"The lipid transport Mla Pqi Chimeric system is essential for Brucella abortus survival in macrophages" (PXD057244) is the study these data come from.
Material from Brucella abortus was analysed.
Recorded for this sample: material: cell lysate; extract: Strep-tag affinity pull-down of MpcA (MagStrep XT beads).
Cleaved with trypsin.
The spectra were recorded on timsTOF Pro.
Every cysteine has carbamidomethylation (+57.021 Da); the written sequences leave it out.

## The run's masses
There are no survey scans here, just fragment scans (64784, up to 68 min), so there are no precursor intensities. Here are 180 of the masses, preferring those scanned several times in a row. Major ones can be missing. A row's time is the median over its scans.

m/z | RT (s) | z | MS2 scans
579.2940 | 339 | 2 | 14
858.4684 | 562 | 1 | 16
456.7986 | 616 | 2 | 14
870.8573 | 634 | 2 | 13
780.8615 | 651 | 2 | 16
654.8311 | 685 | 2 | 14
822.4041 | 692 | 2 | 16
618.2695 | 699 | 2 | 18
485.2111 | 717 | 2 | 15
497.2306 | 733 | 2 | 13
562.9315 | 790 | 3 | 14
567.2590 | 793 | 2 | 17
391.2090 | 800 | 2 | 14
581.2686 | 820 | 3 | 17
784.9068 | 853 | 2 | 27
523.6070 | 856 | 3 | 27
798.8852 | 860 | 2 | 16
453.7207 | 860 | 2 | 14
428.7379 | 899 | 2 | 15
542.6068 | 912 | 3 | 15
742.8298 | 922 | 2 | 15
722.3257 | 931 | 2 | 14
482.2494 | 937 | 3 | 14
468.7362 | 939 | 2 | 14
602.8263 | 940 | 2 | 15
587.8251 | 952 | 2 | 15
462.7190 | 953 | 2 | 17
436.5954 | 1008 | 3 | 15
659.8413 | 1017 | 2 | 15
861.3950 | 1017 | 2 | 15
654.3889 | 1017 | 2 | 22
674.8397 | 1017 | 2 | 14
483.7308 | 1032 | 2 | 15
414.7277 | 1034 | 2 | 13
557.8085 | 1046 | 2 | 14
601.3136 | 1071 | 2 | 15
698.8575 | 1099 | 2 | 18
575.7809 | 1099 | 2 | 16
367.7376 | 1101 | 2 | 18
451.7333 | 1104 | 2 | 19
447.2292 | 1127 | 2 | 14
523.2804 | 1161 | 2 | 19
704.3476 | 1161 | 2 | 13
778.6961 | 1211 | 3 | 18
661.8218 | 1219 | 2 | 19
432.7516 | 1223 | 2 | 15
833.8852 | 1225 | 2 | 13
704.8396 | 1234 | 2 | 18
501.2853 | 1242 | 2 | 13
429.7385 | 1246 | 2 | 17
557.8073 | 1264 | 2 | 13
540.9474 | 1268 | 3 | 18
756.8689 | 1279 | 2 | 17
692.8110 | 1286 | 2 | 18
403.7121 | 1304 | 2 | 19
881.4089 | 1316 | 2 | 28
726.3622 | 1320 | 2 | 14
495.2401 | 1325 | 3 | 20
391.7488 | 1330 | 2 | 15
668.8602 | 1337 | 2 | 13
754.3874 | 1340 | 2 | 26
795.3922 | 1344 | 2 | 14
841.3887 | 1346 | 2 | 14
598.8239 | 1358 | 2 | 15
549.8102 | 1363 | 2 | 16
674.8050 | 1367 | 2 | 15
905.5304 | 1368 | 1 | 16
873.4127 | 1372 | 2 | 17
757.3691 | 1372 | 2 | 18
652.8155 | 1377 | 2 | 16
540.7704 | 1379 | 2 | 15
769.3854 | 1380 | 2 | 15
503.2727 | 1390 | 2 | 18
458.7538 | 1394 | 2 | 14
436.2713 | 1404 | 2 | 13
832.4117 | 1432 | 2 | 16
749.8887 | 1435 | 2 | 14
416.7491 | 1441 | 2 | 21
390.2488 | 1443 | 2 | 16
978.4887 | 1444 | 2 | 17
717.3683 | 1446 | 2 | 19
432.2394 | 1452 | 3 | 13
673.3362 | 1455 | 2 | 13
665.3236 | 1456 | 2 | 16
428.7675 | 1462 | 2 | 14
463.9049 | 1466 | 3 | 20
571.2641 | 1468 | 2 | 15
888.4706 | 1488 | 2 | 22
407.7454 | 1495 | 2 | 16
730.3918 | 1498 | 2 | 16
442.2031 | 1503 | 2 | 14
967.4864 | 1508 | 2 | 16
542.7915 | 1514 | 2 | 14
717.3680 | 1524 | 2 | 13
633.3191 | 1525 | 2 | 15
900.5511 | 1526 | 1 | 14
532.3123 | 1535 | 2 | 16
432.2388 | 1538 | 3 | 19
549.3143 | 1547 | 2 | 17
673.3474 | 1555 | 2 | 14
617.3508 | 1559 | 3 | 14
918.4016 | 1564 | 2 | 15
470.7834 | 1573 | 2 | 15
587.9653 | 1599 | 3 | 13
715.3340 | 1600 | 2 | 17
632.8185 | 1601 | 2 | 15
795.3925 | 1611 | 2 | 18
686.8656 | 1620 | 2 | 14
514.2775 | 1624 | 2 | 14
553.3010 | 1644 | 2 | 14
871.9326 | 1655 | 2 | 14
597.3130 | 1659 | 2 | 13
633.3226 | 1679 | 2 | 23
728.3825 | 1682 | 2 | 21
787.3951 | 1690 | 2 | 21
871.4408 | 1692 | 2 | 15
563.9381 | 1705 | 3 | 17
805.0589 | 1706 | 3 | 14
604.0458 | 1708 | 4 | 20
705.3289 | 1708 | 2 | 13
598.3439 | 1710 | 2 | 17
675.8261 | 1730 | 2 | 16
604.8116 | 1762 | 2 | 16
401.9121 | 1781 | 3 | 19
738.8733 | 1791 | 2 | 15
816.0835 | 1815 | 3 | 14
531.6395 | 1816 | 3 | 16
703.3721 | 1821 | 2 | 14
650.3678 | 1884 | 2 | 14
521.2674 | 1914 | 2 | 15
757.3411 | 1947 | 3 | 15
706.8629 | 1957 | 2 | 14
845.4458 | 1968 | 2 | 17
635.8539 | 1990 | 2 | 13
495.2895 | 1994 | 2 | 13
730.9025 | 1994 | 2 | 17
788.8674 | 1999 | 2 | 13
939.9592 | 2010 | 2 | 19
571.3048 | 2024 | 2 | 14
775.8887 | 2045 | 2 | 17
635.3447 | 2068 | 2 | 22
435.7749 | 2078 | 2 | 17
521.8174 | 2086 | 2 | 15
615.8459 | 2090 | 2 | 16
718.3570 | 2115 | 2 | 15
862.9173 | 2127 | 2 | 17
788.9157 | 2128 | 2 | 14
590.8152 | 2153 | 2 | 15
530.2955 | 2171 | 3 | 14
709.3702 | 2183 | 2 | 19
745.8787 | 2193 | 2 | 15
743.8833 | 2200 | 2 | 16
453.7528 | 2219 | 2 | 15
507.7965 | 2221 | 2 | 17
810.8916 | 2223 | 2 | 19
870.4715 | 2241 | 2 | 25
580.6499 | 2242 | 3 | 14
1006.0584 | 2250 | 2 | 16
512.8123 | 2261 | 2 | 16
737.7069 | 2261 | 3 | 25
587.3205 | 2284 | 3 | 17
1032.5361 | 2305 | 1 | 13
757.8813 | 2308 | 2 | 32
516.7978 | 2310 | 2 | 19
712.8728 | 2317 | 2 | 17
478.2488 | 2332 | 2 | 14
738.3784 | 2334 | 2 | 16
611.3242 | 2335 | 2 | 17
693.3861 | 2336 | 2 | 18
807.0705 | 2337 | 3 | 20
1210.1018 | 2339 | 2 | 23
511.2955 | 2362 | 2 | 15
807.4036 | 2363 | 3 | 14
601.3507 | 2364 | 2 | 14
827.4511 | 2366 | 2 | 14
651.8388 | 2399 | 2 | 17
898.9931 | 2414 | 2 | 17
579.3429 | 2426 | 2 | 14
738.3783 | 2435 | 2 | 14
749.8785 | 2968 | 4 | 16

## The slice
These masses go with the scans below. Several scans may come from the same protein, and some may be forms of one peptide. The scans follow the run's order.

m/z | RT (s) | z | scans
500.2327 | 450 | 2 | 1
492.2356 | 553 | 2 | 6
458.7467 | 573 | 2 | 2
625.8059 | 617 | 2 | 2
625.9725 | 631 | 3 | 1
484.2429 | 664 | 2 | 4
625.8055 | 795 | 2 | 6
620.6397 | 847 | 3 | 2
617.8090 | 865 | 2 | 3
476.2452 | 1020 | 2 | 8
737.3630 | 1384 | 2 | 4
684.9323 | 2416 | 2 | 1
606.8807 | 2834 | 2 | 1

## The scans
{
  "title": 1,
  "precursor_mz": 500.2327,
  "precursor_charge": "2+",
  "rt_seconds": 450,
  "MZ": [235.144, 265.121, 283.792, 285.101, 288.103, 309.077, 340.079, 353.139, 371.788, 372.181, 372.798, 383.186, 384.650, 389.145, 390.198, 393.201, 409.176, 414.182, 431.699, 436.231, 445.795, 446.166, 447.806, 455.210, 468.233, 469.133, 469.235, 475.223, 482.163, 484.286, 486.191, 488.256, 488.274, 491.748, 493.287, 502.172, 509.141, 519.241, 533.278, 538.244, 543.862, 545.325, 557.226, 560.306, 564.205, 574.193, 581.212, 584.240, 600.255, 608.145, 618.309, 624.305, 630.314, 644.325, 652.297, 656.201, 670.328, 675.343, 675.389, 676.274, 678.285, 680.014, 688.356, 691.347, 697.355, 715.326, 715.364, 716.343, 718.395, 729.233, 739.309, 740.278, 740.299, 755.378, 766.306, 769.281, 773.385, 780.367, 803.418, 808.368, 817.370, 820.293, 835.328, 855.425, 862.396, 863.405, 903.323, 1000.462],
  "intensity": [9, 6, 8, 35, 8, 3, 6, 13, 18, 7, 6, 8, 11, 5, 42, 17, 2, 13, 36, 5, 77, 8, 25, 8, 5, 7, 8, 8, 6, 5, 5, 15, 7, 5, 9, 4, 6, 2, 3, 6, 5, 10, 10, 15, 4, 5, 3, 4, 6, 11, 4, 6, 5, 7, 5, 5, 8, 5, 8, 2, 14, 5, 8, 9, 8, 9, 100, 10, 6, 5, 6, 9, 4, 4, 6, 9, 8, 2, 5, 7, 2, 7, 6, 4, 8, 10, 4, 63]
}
What each peak is:
- 715.364: y7
- 390.198: y4
- 431.699: y8^2
- 285.101: b2
- 862.396: y8
- 455.210: internal PVEE
- 697.355: y7-18
- 739.309: b6
- 468.233: prec-64^2
- 618.309: y6
- 519.241: y5
ID: HM(ox)PVEEGGK
Confidence: 99%

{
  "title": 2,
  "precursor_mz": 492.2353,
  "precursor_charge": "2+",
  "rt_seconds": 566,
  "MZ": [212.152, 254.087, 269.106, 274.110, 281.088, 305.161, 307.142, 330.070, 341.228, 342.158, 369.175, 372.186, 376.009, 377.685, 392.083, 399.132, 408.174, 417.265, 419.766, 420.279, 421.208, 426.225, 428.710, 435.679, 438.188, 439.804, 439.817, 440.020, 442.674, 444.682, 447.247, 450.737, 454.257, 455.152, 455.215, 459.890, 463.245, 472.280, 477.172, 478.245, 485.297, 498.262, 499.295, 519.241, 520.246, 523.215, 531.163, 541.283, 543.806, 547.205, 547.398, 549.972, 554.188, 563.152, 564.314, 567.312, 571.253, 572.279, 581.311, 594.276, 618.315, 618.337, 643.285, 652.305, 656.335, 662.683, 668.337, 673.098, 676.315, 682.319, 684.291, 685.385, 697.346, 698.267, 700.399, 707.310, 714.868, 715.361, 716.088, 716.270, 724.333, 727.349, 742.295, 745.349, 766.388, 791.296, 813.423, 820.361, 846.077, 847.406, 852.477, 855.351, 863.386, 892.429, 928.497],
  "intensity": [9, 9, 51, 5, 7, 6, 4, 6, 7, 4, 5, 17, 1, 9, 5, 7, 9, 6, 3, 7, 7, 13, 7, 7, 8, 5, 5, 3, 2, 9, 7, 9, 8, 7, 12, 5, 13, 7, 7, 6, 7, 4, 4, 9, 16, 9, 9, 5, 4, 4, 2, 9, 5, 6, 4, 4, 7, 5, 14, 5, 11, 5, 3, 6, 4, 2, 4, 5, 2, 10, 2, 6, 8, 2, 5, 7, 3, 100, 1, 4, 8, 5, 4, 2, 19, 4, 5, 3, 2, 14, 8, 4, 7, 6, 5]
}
Against scan 1, this peptide measures about 15.99 Da lighter. The peaks in common include that scan's y5, y6 and y7. Moved by the same mass: that scan's b2 to 269.106.
What each peak is:
- 715.361: y7
- 269.106: b2
- 372.186: y4-18
- 455.215: internal PVEE
- 618.315: y6
- 519.241: y5
- 697.346: y7-18
- 594.276: b5
ID: HMPVEEGGK
Confidence: 99%

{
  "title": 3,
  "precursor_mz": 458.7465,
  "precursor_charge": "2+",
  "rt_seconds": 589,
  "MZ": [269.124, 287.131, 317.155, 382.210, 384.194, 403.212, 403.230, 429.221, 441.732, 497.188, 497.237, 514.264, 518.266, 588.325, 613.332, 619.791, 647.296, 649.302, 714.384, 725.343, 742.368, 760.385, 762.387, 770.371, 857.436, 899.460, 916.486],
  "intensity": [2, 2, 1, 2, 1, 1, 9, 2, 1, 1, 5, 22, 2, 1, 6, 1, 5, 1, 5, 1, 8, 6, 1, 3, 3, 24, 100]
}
What each peak is:
- 916.486: prec
- 514.264: b4
- 403.230: y3
- 742.368: b6
- 613.332: b5
- 760.385: y6
- 647.296: y5
- 497.237: b4-17
- 714.384: a6
- 382.210: b3-17
- 725.343: b6-17
ID: RIEDVER
Confidence: 99%

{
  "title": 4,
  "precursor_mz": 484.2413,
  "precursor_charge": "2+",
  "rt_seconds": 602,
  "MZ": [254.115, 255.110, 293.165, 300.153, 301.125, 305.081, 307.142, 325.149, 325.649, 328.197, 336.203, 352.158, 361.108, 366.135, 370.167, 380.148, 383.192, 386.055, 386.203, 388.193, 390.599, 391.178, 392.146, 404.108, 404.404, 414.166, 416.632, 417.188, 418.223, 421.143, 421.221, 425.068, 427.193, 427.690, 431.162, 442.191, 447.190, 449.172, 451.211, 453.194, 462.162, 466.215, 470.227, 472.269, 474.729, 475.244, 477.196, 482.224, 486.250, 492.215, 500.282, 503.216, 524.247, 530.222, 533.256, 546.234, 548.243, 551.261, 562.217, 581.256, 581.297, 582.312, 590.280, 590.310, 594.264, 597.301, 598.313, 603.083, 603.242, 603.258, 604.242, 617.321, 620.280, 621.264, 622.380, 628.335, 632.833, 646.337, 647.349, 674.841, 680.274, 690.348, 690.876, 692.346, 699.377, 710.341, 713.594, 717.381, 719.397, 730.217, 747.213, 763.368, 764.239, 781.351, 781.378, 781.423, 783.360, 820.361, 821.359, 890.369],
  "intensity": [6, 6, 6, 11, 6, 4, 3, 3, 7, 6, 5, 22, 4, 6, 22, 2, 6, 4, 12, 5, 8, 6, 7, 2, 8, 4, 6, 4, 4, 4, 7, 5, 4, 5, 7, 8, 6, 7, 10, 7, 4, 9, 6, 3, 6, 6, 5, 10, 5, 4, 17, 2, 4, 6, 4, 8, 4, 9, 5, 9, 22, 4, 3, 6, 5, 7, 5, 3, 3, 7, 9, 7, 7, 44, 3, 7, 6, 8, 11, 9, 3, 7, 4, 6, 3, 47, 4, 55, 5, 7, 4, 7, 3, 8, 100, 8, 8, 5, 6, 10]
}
What each peak is:
- 781.378: y7
- 710.341: y6
- 581.297: y5
- 300.153: internal VAE
- 482.224: y4
- 646.337: y6-64
- 763.368: y7-18
- 475.244: prec-18^2
- 447.190: internal AEVM(ox)
- 821.359: b8
- 477.196: internal EVM(ox)T
- 486.250: b5
ID: SVAEVM(ox)TSK
Confidence: 98%

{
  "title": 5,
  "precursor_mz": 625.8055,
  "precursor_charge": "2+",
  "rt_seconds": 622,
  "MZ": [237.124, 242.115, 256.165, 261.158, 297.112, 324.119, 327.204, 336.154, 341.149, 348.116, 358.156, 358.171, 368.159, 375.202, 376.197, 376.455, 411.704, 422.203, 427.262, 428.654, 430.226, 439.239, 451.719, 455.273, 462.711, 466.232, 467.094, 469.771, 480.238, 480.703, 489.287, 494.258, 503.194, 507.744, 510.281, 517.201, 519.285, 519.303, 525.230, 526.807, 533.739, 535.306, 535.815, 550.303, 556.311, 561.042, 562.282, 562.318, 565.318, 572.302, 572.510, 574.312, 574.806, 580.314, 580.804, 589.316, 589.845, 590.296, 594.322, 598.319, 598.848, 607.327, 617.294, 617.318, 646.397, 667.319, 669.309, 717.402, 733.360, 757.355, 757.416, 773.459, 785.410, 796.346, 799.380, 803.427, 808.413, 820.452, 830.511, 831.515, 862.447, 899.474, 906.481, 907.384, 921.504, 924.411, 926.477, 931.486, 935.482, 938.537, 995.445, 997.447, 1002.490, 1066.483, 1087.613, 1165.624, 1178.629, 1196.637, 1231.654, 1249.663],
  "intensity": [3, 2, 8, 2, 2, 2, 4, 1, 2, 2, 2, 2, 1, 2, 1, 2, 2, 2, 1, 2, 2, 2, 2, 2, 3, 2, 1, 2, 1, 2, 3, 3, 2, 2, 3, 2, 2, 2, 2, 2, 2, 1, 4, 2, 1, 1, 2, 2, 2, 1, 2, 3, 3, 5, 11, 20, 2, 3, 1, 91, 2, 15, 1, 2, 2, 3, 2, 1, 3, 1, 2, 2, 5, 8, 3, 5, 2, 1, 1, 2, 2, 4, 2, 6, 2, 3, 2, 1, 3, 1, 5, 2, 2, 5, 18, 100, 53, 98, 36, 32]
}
What each peak is:
- 256.165: b3
- 796.346: y7
- 907.384: y8-17
- 1066.483: y10
- 995.445: y9
- 327.204: b4
- 667.319: y6
- 799.380: b8
- 462.711: y8^2
- 924.411: y8
- 590.296: y11^2
- 525.230: y10-17^2
- 533.739: y10^2
- 1002.490: y10-64
- 617.294: prec-17^2
ID: ALAAQESQAM(ox)SK
Confidence: 90%

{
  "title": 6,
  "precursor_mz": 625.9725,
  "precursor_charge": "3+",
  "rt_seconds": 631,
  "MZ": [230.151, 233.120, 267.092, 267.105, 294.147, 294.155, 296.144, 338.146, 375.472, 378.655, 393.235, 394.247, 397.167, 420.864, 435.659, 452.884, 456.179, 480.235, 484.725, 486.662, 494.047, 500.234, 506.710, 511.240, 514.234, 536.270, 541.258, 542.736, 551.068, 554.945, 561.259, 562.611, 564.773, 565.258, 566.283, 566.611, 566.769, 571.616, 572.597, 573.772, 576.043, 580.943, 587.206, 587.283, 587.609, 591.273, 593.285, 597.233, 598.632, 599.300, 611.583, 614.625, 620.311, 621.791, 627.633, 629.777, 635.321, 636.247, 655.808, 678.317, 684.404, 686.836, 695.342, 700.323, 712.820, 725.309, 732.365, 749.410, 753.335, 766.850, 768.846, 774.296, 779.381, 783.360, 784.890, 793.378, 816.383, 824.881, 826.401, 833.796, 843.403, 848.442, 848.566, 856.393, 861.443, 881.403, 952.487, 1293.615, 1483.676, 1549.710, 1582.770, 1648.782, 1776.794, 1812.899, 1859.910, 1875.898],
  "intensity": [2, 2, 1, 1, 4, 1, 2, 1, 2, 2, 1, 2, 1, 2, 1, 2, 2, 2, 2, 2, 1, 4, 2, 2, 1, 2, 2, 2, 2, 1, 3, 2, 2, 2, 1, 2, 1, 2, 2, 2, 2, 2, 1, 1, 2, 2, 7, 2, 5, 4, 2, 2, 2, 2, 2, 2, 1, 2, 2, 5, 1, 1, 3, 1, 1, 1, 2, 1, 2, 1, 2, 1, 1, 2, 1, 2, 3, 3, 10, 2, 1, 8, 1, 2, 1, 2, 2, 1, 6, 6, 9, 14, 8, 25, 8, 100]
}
What each peak is:
- 1875.898: prec
- 1648.782: y13
- 1582.770: b13
- 1776.794: y14
- 1549.710: y12
- 1483.676: b12
- 678.317: b11^2
- 294.147: y2
- 824.881: y13^2
- 816.383: y13-17^2
- 695.342: y11^2
- 753.335: b6
- 230.151: y2-64
- 856.393: b14-18^2
- 783.360: b13-17^2
- 684.404: y6-64
- 686.836: y11-17^2
- 635.321: y5
- 514.234: b8^2
- 766.850: y12-17^2
- 397.167: internal VCH
ID: VQVCHEHHTINQVM(ox)K
Confidence: 99%

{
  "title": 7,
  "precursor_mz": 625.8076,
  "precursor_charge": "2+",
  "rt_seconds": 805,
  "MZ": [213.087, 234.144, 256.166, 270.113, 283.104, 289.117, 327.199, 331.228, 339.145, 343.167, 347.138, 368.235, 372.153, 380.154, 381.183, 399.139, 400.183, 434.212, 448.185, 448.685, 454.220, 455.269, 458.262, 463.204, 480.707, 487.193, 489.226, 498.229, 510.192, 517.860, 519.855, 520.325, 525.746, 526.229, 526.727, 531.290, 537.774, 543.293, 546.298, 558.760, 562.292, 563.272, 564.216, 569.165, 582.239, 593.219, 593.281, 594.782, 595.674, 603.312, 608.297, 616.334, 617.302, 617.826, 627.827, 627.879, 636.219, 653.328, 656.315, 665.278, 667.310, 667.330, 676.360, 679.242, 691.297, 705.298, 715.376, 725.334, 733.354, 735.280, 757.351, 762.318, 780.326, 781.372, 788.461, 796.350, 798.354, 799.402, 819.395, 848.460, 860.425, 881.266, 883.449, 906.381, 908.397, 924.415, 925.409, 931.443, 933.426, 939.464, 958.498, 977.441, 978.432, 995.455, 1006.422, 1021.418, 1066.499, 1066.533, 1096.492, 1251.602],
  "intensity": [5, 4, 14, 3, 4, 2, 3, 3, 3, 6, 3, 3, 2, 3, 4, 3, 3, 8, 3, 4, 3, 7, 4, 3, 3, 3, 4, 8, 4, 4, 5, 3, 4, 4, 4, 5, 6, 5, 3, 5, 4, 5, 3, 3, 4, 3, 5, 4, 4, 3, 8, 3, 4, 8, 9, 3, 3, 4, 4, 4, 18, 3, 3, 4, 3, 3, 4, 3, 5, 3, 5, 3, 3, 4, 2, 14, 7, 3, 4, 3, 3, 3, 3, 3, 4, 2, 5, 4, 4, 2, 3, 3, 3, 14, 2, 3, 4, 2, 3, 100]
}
Same precursor as scan 5, but 3 min later. The peaks in common include scan 5's b3, b4, y6, y7, y8, y9 and y10.
What each peak is:
- 667.310: y6
- 256.166: b3
- 995.455: y9
- 796.350: y7
- 498.229: y9^2
- 434.212: y4-18
- 455.269: b5
- 781.372: b8-18
- 234.144: y2
- 1066.499: y10
- 653.328: b7-18
- 489.226: y9-18^2
- 381.183: y3
- 617.302: prec-17^2
- 347.138: internal QAM(ox)
- 978.432: y9-17
- 603.312: y6-64
- 400.183: internal AAQE
- 327.199: b4
- 799.402: b8
- 977.441: y9-18
- 924.415: y8
ID: ALAAQESQAM(ox)SK
Confidence: 99%

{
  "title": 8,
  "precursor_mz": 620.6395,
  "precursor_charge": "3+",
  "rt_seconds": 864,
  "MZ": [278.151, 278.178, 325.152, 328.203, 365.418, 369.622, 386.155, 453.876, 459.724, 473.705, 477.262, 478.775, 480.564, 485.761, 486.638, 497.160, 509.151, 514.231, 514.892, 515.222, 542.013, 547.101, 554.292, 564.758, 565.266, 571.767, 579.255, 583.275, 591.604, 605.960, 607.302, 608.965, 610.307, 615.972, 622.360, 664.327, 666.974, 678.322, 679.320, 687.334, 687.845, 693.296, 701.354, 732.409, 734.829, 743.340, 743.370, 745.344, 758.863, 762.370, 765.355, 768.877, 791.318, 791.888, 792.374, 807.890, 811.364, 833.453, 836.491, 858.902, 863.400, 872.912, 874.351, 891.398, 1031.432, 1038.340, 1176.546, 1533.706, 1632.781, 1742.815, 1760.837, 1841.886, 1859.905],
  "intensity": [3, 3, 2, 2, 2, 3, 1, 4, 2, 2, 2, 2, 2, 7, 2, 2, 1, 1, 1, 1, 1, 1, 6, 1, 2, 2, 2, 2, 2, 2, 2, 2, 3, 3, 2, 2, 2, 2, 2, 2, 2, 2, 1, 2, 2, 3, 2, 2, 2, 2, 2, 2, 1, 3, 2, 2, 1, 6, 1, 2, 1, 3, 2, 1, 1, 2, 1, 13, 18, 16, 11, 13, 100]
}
Relative to scan 6, the neutral mass is about 16.00 Da lighter. Recurring here: scan 6's b8^2 and b11^2. Shifted by that mass, divided by the ion's charge: that scan's y2 to 278.151, y11^2 to 687.334, y12 to 1533.706, y13 to 1632.781.
What each peak is:
- 1859.905: prec
- 1632.781: y13
- 1742.815: y14-18
- 1533.706: y12
- 1760.837: y14
- 485.761: y8^2
- 554.292: y9^2
- 833.453: y7
- 791.888: b13^2
- 610.307: y10-17^2
- 278.151: y2
- 807.890: y13-18^2
- 732.409: y6
- 687.334: y11^2
- 678.322: b11^2
- 514.231: b8^2
- 564.758: b9^2
ID: VQVCHEHHTINQVMK
Confidence: 99%

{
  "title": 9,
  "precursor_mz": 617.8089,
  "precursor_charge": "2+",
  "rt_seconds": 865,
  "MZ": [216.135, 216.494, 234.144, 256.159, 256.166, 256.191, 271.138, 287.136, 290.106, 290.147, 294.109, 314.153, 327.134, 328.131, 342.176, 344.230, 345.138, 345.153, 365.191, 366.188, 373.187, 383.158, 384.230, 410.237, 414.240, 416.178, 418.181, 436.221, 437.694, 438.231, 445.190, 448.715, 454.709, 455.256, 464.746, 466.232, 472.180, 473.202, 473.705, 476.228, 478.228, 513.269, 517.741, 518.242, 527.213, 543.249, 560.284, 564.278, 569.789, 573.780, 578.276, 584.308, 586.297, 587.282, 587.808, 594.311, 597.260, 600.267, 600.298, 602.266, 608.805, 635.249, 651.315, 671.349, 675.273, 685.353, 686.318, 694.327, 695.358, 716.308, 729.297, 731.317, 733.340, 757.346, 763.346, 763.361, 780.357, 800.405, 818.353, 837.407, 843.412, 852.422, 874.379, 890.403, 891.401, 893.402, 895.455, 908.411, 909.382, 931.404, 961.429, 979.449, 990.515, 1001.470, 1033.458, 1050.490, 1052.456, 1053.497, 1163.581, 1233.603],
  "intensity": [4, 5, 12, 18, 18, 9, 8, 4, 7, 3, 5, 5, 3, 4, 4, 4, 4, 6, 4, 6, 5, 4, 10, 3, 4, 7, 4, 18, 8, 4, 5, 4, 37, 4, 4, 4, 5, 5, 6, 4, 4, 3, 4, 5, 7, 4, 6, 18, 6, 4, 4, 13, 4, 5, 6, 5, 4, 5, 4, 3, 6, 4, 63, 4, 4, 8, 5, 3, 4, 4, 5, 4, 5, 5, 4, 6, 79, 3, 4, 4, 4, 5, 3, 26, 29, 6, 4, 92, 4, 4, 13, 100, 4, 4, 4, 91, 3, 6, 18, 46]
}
Compared with scan 5, the neutral mass is about 15.99 Da lighter. The peaks in common include scan 5's b3. Shifted by that mass, divided by the ion's charge: that scan's y6 to 651.315, y7 to 780.357, y8 to 908.411, y8^2 to 454.709, y9 to 979.449.
What each peak is:
- 979.449: y9
- 908.411: y8
- 1050.490: y10
- 780.357: y7
- 651.315: y6
- 454.709: y8^2
- 891.401: y8-17
- 890.403: y8-18
- 436.221: y4
- 256.166: b3
- 564.278: y5
- 1163.581: y11
- 584.308: b6
- 961.429: y9-18
- 234.144: y2
- 271.138: internal AAQ
- 416.178: internal AQES
- 608.805: prec-18^2
- 852.422: b9-18
- 473.202: internal QESQ
- 573.780: y11-17^2
- 455.256: b5
- 1033.458: y10-17
- 671.349: b7
- 1001.470: b10
- 345.138: internal QES
- 365.191: y3
- 216.135: y2-18
- 287.136: internal SQA
- 438.231: b5-17
ID: ALAAQESQAMSK
Confidence: 99%

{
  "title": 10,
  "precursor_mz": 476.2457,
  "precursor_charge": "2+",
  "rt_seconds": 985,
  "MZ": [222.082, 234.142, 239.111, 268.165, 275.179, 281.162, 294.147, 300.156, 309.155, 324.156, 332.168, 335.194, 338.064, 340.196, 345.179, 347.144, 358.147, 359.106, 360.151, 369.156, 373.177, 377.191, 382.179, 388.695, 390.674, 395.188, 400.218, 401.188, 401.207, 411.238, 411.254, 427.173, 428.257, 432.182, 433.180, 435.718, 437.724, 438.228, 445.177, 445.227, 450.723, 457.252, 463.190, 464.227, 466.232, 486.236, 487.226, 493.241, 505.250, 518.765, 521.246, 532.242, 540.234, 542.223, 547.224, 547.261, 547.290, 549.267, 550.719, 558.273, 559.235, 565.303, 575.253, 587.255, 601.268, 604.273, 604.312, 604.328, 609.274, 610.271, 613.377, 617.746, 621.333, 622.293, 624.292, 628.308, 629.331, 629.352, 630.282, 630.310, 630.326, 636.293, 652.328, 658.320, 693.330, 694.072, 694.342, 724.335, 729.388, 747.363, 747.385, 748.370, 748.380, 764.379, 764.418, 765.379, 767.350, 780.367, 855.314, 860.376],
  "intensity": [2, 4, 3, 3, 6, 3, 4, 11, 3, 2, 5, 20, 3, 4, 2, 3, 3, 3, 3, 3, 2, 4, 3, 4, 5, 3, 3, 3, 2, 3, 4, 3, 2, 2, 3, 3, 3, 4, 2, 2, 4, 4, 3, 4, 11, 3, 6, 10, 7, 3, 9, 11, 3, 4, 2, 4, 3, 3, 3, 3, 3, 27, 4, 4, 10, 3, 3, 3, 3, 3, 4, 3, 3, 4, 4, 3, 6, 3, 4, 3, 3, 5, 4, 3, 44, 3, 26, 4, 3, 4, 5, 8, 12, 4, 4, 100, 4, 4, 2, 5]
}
Against scan 4, the neutral mass is about 15.99 Da lighter. Shifted by that mass: that scan's y4 to 466.232, y5 to 565.303, y6 to 694.342, y7 to 765.379.
What each peak is:
- 765.379: y7
- 565.303: y5
- 694.342: y6
- 335.194: y3
- 300.156: internal VAE
- 466.232: y4
- 747.363: y7-18
- 234.142: y2
- 547.290: y5-18
ID: SVAEVMTSK
Confidence: 99%

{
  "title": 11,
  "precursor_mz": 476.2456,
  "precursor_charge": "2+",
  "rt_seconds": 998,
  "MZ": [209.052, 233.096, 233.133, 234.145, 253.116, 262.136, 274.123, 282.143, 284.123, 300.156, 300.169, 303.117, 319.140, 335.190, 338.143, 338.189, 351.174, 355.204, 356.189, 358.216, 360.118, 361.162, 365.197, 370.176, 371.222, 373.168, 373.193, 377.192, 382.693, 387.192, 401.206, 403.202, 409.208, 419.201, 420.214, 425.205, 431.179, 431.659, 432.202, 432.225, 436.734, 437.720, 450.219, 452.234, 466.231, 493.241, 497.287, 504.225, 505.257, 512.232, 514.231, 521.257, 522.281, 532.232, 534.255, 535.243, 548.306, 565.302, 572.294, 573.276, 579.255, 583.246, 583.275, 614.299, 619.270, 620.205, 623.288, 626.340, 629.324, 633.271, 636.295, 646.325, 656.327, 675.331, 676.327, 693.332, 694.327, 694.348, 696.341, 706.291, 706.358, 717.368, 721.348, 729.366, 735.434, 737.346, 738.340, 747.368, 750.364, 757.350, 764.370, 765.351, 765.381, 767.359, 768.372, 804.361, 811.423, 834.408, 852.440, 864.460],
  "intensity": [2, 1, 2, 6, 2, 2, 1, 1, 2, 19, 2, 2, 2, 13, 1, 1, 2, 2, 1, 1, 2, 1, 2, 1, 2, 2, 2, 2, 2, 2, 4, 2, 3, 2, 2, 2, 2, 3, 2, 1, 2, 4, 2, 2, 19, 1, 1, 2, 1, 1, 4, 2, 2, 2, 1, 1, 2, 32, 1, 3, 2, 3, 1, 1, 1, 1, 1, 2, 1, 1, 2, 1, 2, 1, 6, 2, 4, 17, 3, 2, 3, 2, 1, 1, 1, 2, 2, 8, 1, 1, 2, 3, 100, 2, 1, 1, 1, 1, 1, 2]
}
The same precursor as scan 10 and at about the same time. Shared peaks include scan 10's y2, y3, y4, y5, y6 and y7.
What each peak is:
- 765.381: y7
- 565.302: y5
- 300.156: internal VAE
- 466.231: y4
- 694.348: y6
- 335.190: y3
- 747.368: y7-18
- 676.327: y6-18
- 234.145: y2
- 864.460: y8
- 387.192: b4
- 233.096: internal MT
- 282.143: internal VAE-18
ID: SVAEVMTSK
Confidence: 99%

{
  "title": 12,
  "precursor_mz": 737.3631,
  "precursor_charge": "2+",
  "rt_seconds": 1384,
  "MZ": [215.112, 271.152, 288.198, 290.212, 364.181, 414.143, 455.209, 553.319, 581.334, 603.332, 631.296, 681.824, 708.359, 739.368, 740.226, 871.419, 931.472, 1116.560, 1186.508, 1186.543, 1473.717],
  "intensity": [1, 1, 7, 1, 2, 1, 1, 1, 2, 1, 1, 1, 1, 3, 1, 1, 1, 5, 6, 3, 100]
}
What each peak is:
- 1473.717: prec
- 288.198: y2
- 1186.508: b10
- 1116.560: y9
- 871.419: b7
ID: IEDVEREAEDIR
Confidence: 90%

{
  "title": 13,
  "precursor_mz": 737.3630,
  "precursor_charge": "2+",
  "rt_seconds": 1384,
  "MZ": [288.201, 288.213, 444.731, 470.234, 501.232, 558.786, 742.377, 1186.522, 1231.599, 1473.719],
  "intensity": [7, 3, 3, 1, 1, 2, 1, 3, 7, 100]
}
What each peak is:
- 1473.719: prec
- 288.201: y2
- 1231.599: y10
- 1186.522: b10
- 444.731: y7^2
- 558.786: y9^2
- 742.377: b6
ID: IEDVEREAEDIR
Confidence: 90%

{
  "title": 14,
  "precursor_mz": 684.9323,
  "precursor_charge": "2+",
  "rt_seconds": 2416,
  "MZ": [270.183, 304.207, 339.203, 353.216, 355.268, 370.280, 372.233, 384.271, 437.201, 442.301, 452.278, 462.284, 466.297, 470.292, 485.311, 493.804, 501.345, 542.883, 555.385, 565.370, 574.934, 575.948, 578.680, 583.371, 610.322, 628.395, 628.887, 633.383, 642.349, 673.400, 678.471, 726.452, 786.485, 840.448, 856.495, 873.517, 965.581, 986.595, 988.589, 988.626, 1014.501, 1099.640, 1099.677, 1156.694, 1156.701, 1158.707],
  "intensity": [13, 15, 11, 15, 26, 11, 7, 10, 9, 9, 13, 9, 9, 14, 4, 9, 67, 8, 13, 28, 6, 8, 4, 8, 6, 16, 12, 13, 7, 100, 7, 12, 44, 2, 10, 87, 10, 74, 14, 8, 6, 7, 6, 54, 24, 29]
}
What each peak is:
- 673.400: y6
- 873.517: y8
- 986.595: y9
- 501.345: y4
- 786.485: y7
- 565.370: b6-18
- 1156.701: y11
- 628.395: y12^2
- 555.385: a6
- 270.183: b3
- 384.271: y3-18
- 856.495: y8-17
- 493.804: y9^2
- 583.371: b6
- 1099.677: y10
ID: LVGIISIGDVVKR
Confidence: 99%

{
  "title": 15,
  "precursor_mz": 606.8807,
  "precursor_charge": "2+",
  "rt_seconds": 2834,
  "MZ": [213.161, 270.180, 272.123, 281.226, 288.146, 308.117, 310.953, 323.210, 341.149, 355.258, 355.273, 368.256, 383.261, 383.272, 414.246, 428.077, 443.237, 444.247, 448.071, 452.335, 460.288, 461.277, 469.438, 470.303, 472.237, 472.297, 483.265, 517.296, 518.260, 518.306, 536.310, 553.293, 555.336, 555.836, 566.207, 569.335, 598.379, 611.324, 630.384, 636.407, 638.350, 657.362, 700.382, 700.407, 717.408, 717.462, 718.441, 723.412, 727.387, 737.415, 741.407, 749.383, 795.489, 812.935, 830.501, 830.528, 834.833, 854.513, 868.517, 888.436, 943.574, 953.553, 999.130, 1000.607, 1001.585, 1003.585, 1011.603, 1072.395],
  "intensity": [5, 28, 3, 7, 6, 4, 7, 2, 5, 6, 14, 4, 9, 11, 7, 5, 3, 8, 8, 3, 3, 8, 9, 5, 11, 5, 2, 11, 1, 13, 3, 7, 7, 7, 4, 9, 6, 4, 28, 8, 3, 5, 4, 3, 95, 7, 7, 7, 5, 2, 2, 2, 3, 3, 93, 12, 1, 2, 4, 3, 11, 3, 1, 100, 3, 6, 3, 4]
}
Relative to scan 14, the neutral mass is about 156.10 Da lighter. Shared peaks include scan 14's b3. Moved by the same mass: that scan's y6 to 517.296 (y5 here), y7 to 630.384 (y6 here), y8 to 717.408 (y7 here), y9 to 830.501 (y8 here), y11 to 1000.607 (y10 here).
What each peak is:
- 1000.607: y10
- 717.408: y7
- 830.501: y8
- 270.180: b3
- 630.384: y6
- 517.296: y5
- 213.161: b2
- 472.297: y9^2
- 700.382: y7-17
- 868.517: b9
- 272.123: internal GDV
ID: LVGIISIGDVVK
Confidence: 99%

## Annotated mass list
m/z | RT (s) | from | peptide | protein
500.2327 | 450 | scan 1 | HM(ox)PVEEGGK | CBS domain protein (Q57CN8)
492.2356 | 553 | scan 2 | HMPVEEGGK | CBS domain protein (Q57CN8)
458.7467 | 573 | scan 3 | RIEDVER | CBS domain protein (Q57CN8)
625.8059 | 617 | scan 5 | ALAAQESQAM(ox)SK | CBS domain protein (Q57CN8)
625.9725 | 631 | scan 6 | VQVCHEHHTINQVM(ox)K | CBS domain protein (Q57CN8)
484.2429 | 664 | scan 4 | SVAEVM(ox)TSK | CBS domain protein (Q57CN8)
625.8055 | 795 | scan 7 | ALAAQESQAM(ox)SK | CBS domain protein (Q57CN8)
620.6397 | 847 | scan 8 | VQVCHEHHTINQVMK | CBS domain protein (Q57CN8)
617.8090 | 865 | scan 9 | ALAAQESQAMSK | CBS domain protein (Q57CN8)
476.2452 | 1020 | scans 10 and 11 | SVAEVMTSK | CBS domain protein (Q57CN8)
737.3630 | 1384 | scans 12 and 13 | IEDVEREAEDIR | CBS domain protein (Q57CN8)
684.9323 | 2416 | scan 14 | LVGIISIGDVVKR | CBS domain protein (Q57CN8)
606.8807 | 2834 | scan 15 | LVGIISIGDVVK | CBS domain protein (Q57CN8)

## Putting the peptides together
- Scans 1, 2, 3, 4, 5, 6, 7, 8, 9, 10, 11, 12, 13, 14 and 15: 8 peptides of CBS domain protein (BruAb1_1258, Q57CN8). These scans cover residues 59-94 and 103-137 of its 143 residues.